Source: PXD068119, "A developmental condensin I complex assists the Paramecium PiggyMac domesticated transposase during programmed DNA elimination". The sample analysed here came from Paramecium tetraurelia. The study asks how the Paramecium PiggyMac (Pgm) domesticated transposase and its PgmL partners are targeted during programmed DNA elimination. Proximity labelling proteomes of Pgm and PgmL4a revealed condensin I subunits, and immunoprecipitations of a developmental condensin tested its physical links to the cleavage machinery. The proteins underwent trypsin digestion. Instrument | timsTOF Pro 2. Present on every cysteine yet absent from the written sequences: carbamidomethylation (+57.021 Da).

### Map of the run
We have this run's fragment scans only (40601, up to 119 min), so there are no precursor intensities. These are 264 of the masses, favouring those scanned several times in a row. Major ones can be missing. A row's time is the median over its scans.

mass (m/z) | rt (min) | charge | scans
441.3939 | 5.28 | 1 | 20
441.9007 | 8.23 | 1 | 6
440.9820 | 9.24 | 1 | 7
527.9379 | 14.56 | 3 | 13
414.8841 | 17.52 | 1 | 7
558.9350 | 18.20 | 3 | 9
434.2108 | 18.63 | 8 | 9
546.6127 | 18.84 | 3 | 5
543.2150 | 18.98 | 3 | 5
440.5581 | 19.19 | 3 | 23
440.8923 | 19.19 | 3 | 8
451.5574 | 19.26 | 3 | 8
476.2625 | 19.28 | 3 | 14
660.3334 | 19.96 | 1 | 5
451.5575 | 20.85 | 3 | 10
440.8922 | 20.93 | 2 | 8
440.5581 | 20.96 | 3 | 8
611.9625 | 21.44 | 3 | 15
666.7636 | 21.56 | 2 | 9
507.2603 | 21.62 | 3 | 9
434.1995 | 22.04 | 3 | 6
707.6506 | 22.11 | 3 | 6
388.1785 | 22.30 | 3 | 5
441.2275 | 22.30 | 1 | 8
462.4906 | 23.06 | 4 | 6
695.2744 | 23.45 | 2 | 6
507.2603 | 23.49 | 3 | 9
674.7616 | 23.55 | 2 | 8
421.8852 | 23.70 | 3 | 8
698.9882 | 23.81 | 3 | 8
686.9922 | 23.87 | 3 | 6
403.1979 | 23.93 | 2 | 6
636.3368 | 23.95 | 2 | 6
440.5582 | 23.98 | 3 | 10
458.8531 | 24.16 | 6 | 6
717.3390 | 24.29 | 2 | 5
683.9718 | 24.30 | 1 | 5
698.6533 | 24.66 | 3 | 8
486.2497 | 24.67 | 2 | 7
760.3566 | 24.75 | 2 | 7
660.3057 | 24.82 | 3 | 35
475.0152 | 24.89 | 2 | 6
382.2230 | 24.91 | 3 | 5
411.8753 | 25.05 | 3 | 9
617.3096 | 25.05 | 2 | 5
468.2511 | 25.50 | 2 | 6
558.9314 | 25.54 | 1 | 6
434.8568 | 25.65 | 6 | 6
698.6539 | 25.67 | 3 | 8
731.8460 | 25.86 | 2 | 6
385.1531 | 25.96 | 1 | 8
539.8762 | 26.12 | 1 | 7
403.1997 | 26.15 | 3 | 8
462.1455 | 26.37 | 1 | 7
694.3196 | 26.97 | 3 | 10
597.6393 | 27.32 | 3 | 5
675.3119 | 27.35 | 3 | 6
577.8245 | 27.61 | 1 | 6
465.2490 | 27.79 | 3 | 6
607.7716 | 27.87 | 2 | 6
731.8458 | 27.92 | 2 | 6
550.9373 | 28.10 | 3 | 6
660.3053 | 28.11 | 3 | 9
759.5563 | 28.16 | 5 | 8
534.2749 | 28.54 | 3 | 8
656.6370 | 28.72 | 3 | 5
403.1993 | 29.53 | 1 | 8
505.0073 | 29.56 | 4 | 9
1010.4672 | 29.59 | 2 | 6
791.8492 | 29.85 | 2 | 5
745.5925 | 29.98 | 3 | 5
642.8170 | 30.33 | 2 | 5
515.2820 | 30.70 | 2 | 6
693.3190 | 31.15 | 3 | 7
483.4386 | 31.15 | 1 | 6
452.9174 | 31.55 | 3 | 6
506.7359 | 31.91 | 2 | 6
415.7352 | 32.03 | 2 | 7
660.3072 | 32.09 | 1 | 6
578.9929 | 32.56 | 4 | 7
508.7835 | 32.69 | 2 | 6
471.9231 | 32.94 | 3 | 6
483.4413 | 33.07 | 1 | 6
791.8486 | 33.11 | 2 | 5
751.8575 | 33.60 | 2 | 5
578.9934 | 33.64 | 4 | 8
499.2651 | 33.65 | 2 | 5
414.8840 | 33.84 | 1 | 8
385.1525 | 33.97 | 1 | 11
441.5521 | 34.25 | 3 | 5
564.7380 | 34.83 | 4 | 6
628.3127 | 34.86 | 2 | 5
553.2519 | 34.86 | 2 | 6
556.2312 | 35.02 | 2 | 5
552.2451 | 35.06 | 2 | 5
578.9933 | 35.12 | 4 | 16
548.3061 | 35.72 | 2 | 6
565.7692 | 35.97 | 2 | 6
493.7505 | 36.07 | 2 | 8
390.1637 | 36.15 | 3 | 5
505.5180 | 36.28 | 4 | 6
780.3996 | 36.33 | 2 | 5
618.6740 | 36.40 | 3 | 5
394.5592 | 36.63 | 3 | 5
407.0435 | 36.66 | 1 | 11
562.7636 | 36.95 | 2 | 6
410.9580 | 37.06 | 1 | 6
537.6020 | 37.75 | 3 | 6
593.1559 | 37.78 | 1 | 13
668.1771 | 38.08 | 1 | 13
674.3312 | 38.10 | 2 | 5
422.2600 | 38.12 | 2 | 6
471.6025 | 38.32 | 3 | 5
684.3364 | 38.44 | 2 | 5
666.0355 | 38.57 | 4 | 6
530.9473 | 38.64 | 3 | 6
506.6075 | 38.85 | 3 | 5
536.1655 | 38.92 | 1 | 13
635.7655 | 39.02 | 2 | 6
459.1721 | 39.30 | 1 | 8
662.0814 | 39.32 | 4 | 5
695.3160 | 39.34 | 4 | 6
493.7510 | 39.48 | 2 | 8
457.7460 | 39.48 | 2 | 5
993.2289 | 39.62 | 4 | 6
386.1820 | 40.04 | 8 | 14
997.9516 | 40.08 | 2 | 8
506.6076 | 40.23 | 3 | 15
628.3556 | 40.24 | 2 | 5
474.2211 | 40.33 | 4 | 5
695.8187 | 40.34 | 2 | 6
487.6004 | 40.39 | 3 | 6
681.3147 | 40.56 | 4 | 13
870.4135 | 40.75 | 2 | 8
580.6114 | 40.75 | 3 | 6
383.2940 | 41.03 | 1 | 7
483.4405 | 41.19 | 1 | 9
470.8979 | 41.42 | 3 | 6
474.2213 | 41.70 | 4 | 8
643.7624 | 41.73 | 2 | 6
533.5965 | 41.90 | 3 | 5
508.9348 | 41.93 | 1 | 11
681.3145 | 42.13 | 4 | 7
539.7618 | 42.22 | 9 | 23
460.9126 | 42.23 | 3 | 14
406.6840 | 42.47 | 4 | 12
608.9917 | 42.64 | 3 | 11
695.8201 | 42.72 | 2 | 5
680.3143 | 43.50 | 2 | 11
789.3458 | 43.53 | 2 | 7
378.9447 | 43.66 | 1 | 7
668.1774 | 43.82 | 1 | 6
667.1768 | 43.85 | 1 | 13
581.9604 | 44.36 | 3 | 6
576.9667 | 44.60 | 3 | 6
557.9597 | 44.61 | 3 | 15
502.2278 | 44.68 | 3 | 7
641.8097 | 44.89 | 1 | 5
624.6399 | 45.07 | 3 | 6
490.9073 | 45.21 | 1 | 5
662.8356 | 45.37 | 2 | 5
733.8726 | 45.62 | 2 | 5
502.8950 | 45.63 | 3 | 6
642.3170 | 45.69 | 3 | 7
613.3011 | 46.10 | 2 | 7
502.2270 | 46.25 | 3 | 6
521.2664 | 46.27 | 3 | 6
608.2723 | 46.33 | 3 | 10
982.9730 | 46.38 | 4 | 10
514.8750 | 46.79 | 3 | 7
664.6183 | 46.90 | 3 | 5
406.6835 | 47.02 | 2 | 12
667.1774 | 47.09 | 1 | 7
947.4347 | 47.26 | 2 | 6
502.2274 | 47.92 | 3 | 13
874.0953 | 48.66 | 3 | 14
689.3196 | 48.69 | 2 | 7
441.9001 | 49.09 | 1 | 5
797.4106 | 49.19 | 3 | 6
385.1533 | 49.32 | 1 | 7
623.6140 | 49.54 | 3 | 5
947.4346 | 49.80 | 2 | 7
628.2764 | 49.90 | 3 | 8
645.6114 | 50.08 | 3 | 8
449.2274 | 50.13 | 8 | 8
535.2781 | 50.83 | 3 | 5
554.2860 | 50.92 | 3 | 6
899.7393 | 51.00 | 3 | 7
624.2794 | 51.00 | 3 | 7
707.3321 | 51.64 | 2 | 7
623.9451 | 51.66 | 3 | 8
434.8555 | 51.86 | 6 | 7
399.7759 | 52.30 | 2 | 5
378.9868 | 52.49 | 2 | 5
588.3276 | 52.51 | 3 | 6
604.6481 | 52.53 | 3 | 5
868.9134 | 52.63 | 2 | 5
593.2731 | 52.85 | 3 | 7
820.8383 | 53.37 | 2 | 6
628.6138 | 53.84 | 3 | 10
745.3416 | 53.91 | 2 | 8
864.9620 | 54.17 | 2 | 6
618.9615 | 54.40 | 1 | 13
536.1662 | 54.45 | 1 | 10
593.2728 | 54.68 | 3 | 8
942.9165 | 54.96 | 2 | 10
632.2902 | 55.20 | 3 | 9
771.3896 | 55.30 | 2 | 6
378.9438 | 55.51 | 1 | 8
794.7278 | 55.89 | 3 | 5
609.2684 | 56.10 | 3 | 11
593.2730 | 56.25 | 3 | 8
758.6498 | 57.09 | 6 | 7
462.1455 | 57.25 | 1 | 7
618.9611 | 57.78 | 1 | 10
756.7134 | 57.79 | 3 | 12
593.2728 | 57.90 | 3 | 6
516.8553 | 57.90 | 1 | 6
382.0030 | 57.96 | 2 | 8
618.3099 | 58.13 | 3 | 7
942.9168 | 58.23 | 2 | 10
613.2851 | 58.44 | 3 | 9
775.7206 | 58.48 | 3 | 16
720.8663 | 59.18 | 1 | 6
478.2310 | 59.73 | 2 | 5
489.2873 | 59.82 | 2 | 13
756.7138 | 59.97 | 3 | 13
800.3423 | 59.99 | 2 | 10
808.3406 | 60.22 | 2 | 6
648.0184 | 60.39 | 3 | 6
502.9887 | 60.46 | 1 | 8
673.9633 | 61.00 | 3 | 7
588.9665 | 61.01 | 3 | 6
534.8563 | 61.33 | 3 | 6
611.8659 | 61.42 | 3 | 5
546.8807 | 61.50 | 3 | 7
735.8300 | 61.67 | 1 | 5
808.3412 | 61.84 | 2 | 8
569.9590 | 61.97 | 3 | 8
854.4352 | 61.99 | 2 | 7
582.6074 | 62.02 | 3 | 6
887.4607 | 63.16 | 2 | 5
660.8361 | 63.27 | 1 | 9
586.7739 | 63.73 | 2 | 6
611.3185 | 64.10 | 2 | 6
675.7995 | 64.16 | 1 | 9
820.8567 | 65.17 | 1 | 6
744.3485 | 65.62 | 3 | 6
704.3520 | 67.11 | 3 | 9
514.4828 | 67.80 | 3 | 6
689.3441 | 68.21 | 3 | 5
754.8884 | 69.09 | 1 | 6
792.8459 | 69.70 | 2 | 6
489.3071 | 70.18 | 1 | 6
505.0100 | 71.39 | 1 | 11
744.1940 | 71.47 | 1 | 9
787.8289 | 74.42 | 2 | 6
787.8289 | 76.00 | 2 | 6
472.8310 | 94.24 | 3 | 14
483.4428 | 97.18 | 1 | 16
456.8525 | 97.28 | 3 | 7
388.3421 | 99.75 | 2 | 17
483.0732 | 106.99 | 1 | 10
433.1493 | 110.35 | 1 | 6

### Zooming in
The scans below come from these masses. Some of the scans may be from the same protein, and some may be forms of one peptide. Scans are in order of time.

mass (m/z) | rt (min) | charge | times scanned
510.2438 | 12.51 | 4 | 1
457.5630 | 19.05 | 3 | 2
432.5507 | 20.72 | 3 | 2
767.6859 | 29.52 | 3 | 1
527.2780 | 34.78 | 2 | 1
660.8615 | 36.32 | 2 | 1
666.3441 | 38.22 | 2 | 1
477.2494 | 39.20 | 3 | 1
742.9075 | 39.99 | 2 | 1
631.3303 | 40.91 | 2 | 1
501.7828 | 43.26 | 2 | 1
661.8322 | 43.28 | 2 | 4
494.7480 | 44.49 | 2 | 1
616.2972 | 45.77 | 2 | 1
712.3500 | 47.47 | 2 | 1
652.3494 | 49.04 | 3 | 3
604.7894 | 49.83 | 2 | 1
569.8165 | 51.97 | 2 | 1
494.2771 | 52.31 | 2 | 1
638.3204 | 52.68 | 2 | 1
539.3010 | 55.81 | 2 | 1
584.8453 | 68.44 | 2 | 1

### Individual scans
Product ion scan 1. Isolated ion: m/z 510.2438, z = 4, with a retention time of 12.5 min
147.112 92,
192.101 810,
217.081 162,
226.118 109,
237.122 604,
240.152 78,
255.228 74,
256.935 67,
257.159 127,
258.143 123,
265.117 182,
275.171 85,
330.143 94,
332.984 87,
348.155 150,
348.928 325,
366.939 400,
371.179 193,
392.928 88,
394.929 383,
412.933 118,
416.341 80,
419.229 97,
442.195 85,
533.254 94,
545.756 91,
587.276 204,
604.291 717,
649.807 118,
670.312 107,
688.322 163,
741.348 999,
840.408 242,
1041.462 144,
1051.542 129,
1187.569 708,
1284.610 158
What each peak is: y1 at 147.112, int. TD at 217.081, int. QP at 226.118, a2 at 237.122, y2-H2O at 257.159, y2-NH3 at 258.143, b2 at 265.117, y2 at 275.171, int. PSY-H2O at 330.143, int. PSY at 348.155, y6(2+) at 371.179, y4 at 533.254, y9(2+) at 545.756, y5 at 604.291, y11-NH3(2+) at 649.807, y6 at 741.348, y7 at 840.408, y10 at 1187.569
Candidate: YTDTNKQPSYVHAEEQK
Match probability: 99%
Source protein: Chromosome undetermined scaffold_1, whole genome shotgun sequence (GSPATT00000301001, Q6BG04)

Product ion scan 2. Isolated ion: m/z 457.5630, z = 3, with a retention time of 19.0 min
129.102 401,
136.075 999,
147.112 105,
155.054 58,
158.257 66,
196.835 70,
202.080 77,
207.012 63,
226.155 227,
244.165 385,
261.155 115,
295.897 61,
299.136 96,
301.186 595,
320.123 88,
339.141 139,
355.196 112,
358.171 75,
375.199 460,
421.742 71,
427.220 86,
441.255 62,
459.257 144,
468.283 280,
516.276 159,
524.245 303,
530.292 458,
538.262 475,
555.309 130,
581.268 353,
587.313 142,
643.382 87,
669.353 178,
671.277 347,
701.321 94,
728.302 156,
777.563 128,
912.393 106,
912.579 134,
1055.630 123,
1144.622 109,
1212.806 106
What each peak is: y1-H2O at 129.102, imm(Y) at 136.075, y1 at 147.112, b2 at 226.155, y2 at 261.155, b3 at 355.196, y3-NH3 at 358.171, y3 at 375.199, int. PEIS at 427.220, b4 at 468.283, y4 at 538.262, b5 at 555.309, b6 at 669.353, y5 at 701.321
Candidate: KPEISNYYNNK with an M+1 precursor
Match probability: 99%
Source protein: Uncharacterized protein (GSPATT00004629001, A0BI90)

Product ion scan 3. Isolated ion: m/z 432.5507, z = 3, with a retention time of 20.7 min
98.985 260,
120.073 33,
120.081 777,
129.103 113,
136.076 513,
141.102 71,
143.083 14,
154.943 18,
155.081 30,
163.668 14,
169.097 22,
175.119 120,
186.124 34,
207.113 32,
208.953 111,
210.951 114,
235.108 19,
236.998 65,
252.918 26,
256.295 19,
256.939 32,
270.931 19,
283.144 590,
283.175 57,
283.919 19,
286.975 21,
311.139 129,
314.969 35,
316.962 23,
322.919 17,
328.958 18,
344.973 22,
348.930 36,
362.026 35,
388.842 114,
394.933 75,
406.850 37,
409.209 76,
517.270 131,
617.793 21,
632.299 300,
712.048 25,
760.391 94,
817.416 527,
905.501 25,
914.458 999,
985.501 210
What each peak is: imm(F) at 120.081, imm(Y) at 136.076, int. AP-CO at 141.102, int. PG at 155.081, int. AP at 169.097, y1 at 175.119, int. GK at 186.124, int. YA-CO at 207.113, int. YA at 235.108, a2 at 283.144, int. PGK at 283.175, b2 at 311.139, y7(2+) at 409.209, y4 at 517.270, y5 at 632.299, y6 at 760.391, y7 at 817.416, y8 at 914.458, y9 at 985.501
Candidate: FYAPGKDNVER
Match probability: 99%
Source protein: Chromosome undetermined scaffold_1, whole genome shotgun sequence (GSPATT00000301001, Q6BG04)

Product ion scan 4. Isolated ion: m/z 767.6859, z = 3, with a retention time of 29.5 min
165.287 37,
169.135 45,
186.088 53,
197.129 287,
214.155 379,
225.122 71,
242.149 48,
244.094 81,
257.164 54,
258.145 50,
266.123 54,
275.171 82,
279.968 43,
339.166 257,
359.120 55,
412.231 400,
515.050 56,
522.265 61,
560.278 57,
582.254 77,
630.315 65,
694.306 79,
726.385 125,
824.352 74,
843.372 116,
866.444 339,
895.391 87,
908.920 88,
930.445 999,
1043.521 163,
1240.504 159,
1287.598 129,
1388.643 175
What each peak is: int. NA at 186.088, a2 at 214.155, b2-NH3 at 225.122, b2 at 242.149, int. NE at 244.094, y2-NH3 at 258.145, int. HQ at 266.123, y2 at 275.171, b3-NH3 at 339.166, int. NED at 359.120, y3 at 412.231, y9(2+) at 522.265, b5-H2O at 582.254, y6 at 726.385, b7-H2O at 824.352, y8-CH4SO at 866.444, b8-H2O at 895.391, y16(2+) at 908.920, y8 at 930.445, y9 at 1043.521, b11-H2O at 1240.504, y11 at 1287.598, y12 at 1388.643
Candidate: QLNEDQNATDEIGM(ox)NSIHQK
Match probability: 90%
Source protein: FPL domain-containing protein (GSPATT00027530001, A0EIR0)

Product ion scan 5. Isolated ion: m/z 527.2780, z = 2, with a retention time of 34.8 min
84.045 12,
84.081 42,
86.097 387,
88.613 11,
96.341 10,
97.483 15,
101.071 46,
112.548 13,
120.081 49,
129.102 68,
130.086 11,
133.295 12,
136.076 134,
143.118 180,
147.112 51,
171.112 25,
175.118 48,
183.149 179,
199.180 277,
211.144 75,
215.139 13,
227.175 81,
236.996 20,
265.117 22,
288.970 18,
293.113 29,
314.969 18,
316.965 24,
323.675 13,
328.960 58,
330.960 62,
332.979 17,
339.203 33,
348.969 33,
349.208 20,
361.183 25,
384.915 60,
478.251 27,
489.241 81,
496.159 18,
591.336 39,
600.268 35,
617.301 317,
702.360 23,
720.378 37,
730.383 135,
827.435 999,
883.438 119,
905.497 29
What each peak is: imm(E-H2O) at 84.045, imm(K-NH3) at 84.081, imm(L/I) at 86.097, y1-H2O at 129.102, y1-NH3 at 130.086, imm(Y) at 136.076, a2 at 143.118, y1 at 147.112, b2 at 171.112, y3 at 349.208, y4 at 478.251, y5 at 591.336, y6-H2O at 702.360, y6 at 720.378, y7 at 883.438
Candidate: GIYEIETTK
Match probability: 99%
Source protein: Probable imidazolonepropionase (GSPATT00024191001, A0E846)

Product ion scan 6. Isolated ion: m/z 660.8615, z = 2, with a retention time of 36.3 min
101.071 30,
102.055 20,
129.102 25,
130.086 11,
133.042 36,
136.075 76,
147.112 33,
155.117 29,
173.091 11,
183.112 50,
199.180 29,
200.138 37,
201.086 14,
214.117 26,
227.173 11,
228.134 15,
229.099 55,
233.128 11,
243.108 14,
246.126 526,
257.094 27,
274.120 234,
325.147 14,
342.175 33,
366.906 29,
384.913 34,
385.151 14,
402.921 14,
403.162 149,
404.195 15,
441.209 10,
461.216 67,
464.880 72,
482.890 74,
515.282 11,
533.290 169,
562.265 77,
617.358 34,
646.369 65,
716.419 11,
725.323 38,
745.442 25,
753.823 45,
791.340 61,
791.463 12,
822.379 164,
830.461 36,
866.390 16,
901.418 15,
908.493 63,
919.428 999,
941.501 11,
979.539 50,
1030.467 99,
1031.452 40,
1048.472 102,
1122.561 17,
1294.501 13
What each peak is: imm(Q) at 101.071, y1-H2O at 129.102, y1-NH3 at 130.086, imm(Y) at 136.075, y1 at 147.112, b2 at 214.117, b3-NH3 at 325.147, b3 at 342.175, y5-H2O at 515.282, y5 at 533.290, y6 at 646.369, y7 at 745.442, y9 at 979.539
Candidate: VNQAYVIPTSTK
Match probability: 90%
Source protein: 60S ribosomal protein L6 (GSPATT00019021001, A0DP72)

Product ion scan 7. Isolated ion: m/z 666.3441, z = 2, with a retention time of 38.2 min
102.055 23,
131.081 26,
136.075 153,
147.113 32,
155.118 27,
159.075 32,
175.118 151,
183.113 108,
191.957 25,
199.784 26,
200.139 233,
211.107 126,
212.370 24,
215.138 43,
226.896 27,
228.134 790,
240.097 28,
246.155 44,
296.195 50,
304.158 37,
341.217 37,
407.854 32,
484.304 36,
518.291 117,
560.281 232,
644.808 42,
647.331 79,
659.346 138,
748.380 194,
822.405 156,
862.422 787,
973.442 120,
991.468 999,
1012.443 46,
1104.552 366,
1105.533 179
What each peak is: imm(E) at 102.055, y1 at 147.113, a2 at 200.139, b2-NH3 at 211.107, b2 at 228.134, b3 at 341.217, y7 at 748.380, y8 at 862.422, y9 at 991.468, y10 at 1104.552
Candidate: VQIENAVQSSEK
Match probability: 90%
Source protein: Uncharacterized protein (GSPATT00020590001, A0DV60)

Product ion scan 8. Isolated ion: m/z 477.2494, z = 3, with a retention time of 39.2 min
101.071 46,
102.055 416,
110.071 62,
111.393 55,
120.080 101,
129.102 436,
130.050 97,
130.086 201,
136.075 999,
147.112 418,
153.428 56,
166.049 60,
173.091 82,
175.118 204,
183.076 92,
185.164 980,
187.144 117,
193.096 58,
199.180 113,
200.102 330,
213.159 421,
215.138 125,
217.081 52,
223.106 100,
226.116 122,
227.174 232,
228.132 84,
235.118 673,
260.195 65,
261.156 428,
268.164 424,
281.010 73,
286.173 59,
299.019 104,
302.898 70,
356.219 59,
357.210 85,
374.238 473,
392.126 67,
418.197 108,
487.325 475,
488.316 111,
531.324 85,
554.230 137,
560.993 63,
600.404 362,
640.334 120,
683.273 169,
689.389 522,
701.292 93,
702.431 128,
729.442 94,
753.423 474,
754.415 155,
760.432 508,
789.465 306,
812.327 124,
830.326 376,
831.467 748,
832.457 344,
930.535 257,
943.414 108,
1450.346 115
What each peak is: imm(E) at 102.055, imm(H) at 110.071, y1-H2O at 129.102, y1-NH3 at 130.086, imm(Y) at 136.075, y1 at 147.112, b2 at 235.118, y2 at 261.156, y6-H2O(2+) at 356.219, y3-NH3 at 357.210, y3 at 374.238, y4 at 487.325, b5-H2O at 554.230, y5 at 600.404, b6-H2O at 683.273, b6 at 701.292, y6 at 729.442, b7-H2O at 812.327, b7 at 830.326, b8 at 943.414
Candidate: HPSYSEELLLNK
Match probability: 99%
Source protein: Chromosome undetermined scaffold_1, whole genome shotgun sequence (GSPATT00000301001, Q6BG04)

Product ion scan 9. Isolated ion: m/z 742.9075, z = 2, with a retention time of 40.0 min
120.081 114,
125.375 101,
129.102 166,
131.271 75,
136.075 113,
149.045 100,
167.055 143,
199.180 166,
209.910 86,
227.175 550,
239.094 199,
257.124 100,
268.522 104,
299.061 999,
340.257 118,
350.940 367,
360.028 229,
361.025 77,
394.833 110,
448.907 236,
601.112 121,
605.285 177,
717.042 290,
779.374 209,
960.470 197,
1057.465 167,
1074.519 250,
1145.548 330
What each peak is: y1-H2O at 129.102, a2 at 199.180, b2 at 227.175, b3 at 340.257, y5 at 605.285, y9 at 960.470, y10 at 1074.519, y11 at 1145.548
Candidate: LLIANGANINSQEK
Match probability: 90%
Source protein: Poly [ADP-ribose] polymerase (GSPATT00001373001, A0CWK3)

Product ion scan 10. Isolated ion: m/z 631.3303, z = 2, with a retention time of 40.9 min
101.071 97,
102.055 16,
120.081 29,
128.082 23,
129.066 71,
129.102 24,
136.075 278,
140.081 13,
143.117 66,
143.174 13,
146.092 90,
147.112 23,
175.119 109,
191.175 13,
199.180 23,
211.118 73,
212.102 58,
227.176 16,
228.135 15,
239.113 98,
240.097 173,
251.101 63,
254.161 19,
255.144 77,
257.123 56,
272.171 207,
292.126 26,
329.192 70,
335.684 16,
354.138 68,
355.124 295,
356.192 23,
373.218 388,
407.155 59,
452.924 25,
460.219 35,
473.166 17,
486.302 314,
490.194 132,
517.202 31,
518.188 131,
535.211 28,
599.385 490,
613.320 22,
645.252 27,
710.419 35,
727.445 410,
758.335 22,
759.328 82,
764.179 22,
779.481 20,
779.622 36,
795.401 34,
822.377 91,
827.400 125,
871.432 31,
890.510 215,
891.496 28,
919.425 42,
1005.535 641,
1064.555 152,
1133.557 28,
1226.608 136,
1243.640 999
What each peak is: a1 at 101.071, imm(Y) at 136.075, y1 at 175.119, int. LI-CO at 199.180, int. LI at 227.176, b2-H2O at 239.113, b2-NH3 at 240.097, y2-H2O at 254.161, y2-NH3 at 255.144, b2 at 257.123, y2 at 272.171, int. YQ at 292.126, b3-H2O at 354.138, b3-NH3 at 355.124, y3-NH3 at 356.192, y3 at 373.218, int. QDY at 407.155, y4 at 486.302, b4-H2O at 517.202, b4-NH3 at 518.188, b4 at 535.211, y5 at 599.385, y6-NH3 at 710.419, y6 at 727.445, b6-NH3 at 759.328, b7-H2O at 871.432, y7 at 890.510, y8 at 1005.535
Candidate: QQDYQLITPR
Match probability: 99%
Source protein: Chromosome undetermined scaffold_1, whole genome shotgun sequence (GSPATT00000301001, Q6BG04)

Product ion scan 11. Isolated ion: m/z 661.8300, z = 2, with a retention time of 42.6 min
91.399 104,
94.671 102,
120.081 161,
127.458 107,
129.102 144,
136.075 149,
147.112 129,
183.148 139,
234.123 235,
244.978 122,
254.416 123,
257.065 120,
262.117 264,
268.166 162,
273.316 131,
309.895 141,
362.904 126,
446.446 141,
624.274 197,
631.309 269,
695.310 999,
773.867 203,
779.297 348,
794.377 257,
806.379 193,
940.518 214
What each peak is: imm(F) at 120.081, a2 at 234.123, b2 at 262.117, int. GPL at 268.166, y5 at 624.274, y6 at 695.310, y7 at 794.377, y9-CH4SO at 940.518
Candidate: NFGPLVATSM(ox)NR
Match probability: 90%
Source protein: Uncharacterized protein (GSPATT00005337001, A0BPX0)

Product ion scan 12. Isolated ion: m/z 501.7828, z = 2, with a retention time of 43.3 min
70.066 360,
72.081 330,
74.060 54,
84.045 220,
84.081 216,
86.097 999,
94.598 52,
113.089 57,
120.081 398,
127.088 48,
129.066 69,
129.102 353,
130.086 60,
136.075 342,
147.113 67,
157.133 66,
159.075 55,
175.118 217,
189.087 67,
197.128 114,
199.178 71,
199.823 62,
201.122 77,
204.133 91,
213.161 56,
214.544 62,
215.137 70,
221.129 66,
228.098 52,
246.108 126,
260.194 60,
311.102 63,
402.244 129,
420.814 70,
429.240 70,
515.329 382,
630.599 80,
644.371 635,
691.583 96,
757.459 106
What each peak is: imm(T) at 74.060, imm(E-H2O) at 84.045, imm(L/I) at 86.097, int. GT at 159.075, y1 at 175.118, int. TL-H2O at 197.128, int. TL at 215.137, b3-H2O at 228.098, b3 at 246.108, y3 at 402.244, y4 at 515.329, y5 at 644.371, y6 at 757.459
Candidate: SGTLELLNR
Match probability: 98%
Source protein: Uncharacterized protein (GSPATT00004629001, A0BI90)

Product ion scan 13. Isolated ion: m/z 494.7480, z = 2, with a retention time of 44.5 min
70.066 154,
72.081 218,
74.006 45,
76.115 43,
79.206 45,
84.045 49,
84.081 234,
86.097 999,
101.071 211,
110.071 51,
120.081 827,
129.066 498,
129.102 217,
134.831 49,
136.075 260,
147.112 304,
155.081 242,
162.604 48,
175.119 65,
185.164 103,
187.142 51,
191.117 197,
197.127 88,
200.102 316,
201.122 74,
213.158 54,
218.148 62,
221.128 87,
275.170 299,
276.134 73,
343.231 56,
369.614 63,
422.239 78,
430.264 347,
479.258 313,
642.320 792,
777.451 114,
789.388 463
What each peak is: imm(K-NH3) at 84.081, a2 at 101.071, imm(F) at 120.081, b2 at 129.066, y1-H2O at 129.102, imm(Y) at 136.075, y1 at 147.112, b3 at 200.102, y2-NH3 at 201.122, y2 at 218.148, y3 at 275.170, int. GAF at 276.134, y4 at 422.239, y5 at 479.258, y6 at 642.320, y7 at 789.388
Candidate: AGAFYGFGAK
Match probability: 99%
Source protein: Ammonium transporter AmtB-like domain-containing protein (GSPATT00030800001, A0BNP4)

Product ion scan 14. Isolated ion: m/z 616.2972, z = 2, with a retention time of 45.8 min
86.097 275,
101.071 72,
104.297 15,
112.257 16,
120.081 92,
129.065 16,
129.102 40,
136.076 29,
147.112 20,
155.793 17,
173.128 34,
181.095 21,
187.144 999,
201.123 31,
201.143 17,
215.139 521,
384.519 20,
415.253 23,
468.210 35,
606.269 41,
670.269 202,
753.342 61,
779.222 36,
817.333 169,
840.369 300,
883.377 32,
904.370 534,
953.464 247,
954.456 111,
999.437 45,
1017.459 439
What each peak is: imm(L/I) at 86.097, imm(F) at 120.081, y1-H2O at 129.102, y1 at 147.112, int. LS-CO at 173.128, a2 at 187.144, int. LS at 201.123, b2 at 215.139, b4 at 415.253, y4 at 468.210, y6-CH4SO at 606.269, y6 at 670.269, y7-CH4SO at 753.342, y7 at 817.333, y8-CH4SO at 840.369, y8 at 904.370, y9-H2O at 999.437, y9 at 1017.459
Candidate: TLLSFSDM(ox)SSK
Match probability: 99%
Source protein: FPL domain-containing protein (GSPATT00027530001, A0EIR0)

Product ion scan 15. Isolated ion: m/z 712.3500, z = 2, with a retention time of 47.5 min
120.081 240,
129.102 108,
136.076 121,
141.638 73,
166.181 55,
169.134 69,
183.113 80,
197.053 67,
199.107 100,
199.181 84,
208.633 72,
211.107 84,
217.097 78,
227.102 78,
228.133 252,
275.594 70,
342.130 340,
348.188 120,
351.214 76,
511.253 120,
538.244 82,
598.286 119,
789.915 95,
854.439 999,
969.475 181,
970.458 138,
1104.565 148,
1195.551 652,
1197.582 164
What each peak is: imm(F) at 120.081, y1-H2O at 129.102, imm(Y) at 136.076, int. PE-CO at 199.107, b2-NH3 at 211.107, int. PE at 227.102, b2 at 228.133, int. PED at 342.130, y3 at 348.188, y4 at 511.253, y10(2+) at 598.286, y7 at 854.439, y8 at 969.475, y10 at 1195.551
Candidate: INPEDPVFYNSK with an M+1 precursor
Match probability: 90%
Source protein: Uncharacterized protein (GSPATT00004629001, A0BI90)

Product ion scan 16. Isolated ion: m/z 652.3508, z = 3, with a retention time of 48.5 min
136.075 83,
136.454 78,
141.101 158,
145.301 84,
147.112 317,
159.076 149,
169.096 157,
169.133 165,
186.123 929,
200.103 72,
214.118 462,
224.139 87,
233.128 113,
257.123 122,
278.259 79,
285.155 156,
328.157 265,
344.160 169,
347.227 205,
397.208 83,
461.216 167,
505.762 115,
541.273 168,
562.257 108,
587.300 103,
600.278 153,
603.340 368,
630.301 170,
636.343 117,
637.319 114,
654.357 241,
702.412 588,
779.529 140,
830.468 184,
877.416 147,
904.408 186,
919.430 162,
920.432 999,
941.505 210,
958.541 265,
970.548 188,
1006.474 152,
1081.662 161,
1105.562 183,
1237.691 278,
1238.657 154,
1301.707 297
What each peak is: y1 at 147.112, a2 at 186.123, int. AQ at 200.103, b2 at 214.118, int. QQ at 257.123, b3 at 285.155, int. PVM(ox) at 344.160, y3 at 347.227, b5 at 541.273, int. PVM(ox)QQ at 600.278, y5 at 603.340, b6-H2O at 636.343, b6-NH3 at 637.319, b6 at 654.357, y6 at 702.412, y7 at 830.468, y8-NH3 at 941.505, y8 at 958.541, y9 at 1105.562, y11-CH4SO at 1237.691, y11 at 1301.707
Candidate: NVAQQLPVM(ox)QQVQQSLK
Match probability: 99%
Source protein: Chromosome undetermined scaffold_1, whole genome shotgun sequence (GSPATT00000301001, Q6BG04)

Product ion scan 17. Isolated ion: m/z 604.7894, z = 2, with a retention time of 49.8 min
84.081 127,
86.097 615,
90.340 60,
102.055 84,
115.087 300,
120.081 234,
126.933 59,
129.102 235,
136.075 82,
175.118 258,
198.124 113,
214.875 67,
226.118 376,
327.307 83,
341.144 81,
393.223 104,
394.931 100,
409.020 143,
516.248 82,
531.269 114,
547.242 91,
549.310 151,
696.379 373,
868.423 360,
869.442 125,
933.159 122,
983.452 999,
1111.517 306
What each peak is: imm(F) at 120.081, y1 at 175.118, a2 at 198.124, b2 at 226.118, b3 at 341.144, y3 at 393.223, y5 at 549.310, y6 at 696.379, y8 at 868.423, y9 at 983.452, y10 at 1111.517
Candidate: PQDGDFGVAFR
Match probability: 99%
Source protein: thioredoxin-dependent peroxiredoxin (GSPATT00039111001, A0CZ54)

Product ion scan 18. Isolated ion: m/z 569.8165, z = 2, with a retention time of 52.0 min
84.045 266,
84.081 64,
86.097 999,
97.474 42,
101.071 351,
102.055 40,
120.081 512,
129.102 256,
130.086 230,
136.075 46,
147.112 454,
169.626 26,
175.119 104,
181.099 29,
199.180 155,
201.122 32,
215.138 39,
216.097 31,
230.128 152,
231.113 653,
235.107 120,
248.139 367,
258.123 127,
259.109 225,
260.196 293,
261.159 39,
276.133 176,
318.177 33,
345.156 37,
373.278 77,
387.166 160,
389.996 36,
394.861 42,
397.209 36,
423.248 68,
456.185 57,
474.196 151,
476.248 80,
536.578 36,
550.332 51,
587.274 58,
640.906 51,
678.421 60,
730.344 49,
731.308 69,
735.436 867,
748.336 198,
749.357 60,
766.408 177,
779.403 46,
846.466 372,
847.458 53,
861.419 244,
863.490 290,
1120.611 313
What each peak is: imm(Q-NH3) at 84.045, imm(K-NH3) at 84.081, imm(L/I) at 86.097, a1 at 101.071, imm(F) at 120.081, y1-H2O at 129.102, y1-NH3 at 130.086, y1 at 147.112, int. GGT at 216.097, a2 at 248.139, b2-H2O at 258.123, b2-NH3 at 259.109, y2 at 260.196, int. FL at 261.159, b2 at 276.133, y3 at 373.278, b3-NH3 at 387.166, y8-H2O(2+) at 423.248, y6 at 678.421, y7 at 735.436, b7-H2O at 748.336, y8-NH3 at 846.466, b8-H2O at 861.419, y8 at 863.490
Candidate: QFQGGTFLIK
Match probability: 95%
Source protein: C2H2-type domain-containing protein (GSPATT00022592001, A0E2A3)

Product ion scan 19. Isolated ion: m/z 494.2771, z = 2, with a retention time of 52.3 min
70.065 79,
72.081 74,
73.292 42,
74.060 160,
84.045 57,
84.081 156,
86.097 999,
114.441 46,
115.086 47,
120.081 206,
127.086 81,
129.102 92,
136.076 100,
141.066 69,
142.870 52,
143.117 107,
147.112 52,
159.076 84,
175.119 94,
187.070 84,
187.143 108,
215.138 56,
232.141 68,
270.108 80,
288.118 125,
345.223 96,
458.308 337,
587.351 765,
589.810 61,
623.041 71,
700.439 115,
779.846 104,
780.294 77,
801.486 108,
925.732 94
What each peak is: imm(T) at 74.060, imm(E-H2O) at 84.045, imm(L/I) at 86.097, a2 at 159.076, y1 at 175.119, b2 at 187.070, int. TL-CO at 187.143, int. TL at 215.138, y2 at 232.141, b3-H2O at 270.108, b3 at 288.118, y3 at 345.223, y4 at 458.308, y5 at 587.351, y6 at 700.439, y7 at 801.486
Candidate: ADTLELLGR
Match probability: 99%
Source protein: Uncharacterized protein (GSPATT00004629001, A0BI90)

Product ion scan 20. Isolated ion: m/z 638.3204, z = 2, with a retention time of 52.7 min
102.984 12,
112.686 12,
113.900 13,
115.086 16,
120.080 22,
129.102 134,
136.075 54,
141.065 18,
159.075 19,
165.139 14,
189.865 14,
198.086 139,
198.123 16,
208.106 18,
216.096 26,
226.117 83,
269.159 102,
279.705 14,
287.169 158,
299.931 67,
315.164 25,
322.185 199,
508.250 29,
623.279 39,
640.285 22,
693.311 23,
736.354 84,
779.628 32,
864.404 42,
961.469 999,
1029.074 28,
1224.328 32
What each peak is: imm(F) at 120.080, b2-H2O at 141.065, b2 at 159.075, b3-H2O at 198.086, int. PQ-CO at 198.123, b3 at 216.096, int. PQ at 226.117, a4 at 287.169, b4 at 315.164, y2 at 322.185, y4 at 508.250, y5 at 623.279, int. PQLDAD at 640.285, y6 at 736.354, y8 at 961.469
Candidate: GTGVPQLDADFR
Match probability: 99%
Source protein: Uncharacterized protein (GSPATT00005337001, A0BPX0)

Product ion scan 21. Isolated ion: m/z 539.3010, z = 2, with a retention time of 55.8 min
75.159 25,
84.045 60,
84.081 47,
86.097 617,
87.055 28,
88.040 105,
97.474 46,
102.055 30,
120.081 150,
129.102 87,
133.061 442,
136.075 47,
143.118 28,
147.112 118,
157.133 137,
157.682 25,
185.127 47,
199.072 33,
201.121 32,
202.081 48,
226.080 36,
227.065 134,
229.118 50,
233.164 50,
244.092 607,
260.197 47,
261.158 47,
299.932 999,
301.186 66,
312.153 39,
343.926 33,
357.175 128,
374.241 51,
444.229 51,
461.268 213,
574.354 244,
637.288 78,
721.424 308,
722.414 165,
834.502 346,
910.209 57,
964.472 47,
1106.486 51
What each peak is: imm(Q-NH3) at 84.045, imm(K-NH3) at 84.081, imm(L/I) at 86.097, imm(N) at 87.055, a1 at 88.040, imm(F) at 120.081, y1-H2O at 129.102, y1 at 147.112, int. IS at 201.121, int. SN at 202.081, b2-H2O at 226.080, b2-NH3 at 227.065, int. LF-CO at 233.164, b2 at 244.092, y2 at 260.197, int. LF at 261.158, b3 at 357.175, y3 at 374.241, y4 at 461.268, y5 at 574.354, y6 at 721.424, y7 at 834.502
Candidate: DQLFISNIK
Match probability: 99%
Source protein: Polyadenylate-binding protein (GSPATT00032450001, A0BVN1)

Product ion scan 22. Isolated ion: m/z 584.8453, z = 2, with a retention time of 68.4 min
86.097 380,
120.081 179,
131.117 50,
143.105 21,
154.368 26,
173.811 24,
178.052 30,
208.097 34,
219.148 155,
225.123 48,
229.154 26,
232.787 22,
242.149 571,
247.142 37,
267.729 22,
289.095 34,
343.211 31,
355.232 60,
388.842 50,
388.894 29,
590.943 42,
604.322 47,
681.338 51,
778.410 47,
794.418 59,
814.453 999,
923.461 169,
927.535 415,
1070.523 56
What each peak is: imm(L/I) at 86.097, imm(F) at 120.081, b2-NH3 at 225.123, b2 at 242.149, y3 at 343.211, b3 at 355.232, y5 at 604.322, y7 at 814.453, y8 at 927.535
Candidate: IQLPINFAPR
Match probability: 90%
Source protein: C2H2-type domain-containing protein (GSPATT00022592001, A0E2A3)

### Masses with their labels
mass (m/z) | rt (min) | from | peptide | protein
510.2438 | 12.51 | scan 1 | YTDTNKQPSYVHAEEQK | Chromosome undetermined scaffold_1, whole genome shotgun sequence (Q6BG04)
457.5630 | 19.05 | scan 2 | KPEISNYYNNK with an M+1 precursor | Uncharacterized protein (A0BI90)
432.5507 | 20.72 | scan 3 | FYAPGKDNVER | Chromosome undetermined scaffold_1, whole genome shotgun sequence (Q6BG04)
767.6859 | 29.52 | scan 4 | QLNEDQNATDEIGM(ox)NSIHQK | FPL domain-containing protein (A0EIR0)
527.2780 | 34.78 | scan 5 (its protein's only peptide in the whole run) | GIYEIETTK | Probable imidazolonepropionase (A0E846) (rests on one peptide)
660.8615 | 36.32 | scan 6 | VNQAYVIPTSTK | 60S ribosomal protein L6 (A0DP72)
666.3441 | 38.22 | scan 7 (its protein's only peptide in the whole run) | VQIENAVQSSEK | Uncharacterized protein (A0DV60) (rests on one peptide)
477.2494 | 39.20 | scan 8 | HPSYSEELLLNK | Chromosome undetermined scaffold_1, whole genome shotgun sequence (Q6BG04)
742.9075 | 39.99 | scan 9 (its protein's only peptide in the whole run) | LLIANGANINSQEK | Poly [ADP-ribose] polymerase (A0CWK3) (rests on one peptide)
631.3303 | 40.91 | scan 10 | QQDYQLITPR | Chromosome undetermined scaffold_1, whole genome shotgun sequence (Q6BG04)
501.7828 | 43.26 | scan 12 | SGTLELLNR | Uncharacterized protein (A0BI90)
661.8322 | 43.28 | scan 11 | NFGPLVATSM(ox)NR | Uncharacterized protein (A0BPX0)
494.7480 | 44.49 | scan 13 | AGAFYGFGAK | Ammonium transporter AmtB-like domain-containing protein (A0BNP4)
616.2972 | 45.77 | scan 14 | TLLSFSDM(ox)SSK | FPL domain-containing protein (A0EIR0)
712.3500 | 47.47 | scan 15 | INPEDPVFYNSK with an M+1 precursor | Uncharacterized protein (A0BI90)
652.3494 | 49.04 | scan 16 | NVAQQLPVM(ox)QQVQQSLK | Chromosome undetermined scaffold_1, whole genome shotgun sequence (Q6BG04)
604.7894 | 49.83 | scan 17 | PQDGDFGVAFR | thioredoxin-dependent peroxiredoxin (A0CZ54)
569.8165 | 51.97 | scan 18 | QFQGGTFLIK | C2H2-type domain-containing protein (A0E2A3)
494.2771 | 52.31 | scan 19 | ADTLELLGR | Uncharacterized protein (A0BI90)
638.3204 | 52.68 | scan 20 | GTGVPQLDADFR | Uncharacterized protein (A0BPX0)
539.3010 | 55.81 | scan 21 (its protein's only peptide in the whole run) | DQLFISNIK | Polyadenylate-binding protein (A0BVN1) (rests on one peptide)
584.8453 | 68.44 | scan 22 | IQLPINFAPR | C2H2-type domain-containing protein (A0E2A3)

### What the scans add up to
- Scans 1, 3, 8, 10 and 16: 5 peptides of Chromosome undetermined scaffold_1, whole genome shotgun sequence (GSPATT00000301001, Q6BG04). These scans cover residues 6-15, 75-103, 186-196 and 210-226 of its 333 residues.
- Scans 2, 12, 15 and 19: 4 peptides of Uncharacterized protein (GSPATT00004629001, A0BI90). These scans cover residues 461-472, 618-626, 745-755 and 978-986 of its 1062 residues.
- Scans 4 and 14: 2 peptides of FPL domain-containing protein (GSPATT00027530001, A0EIR0). These scans cover residues 458-468 and 520-539 of its 541 residues.
- Scans 11 and 20: 2 peptides of Uncharacterized protein (GSPATT00005337001, A0BPX0). These scans cover residues 159-170 and 365-376 of its 710 residues.
- Scans 18 and 22: 2 peptides of C2H2-type domain-containing protein (GSPATT00022592001, A0E2A3). These scans cover residues 441-450 and 510-519 of its 554 residues.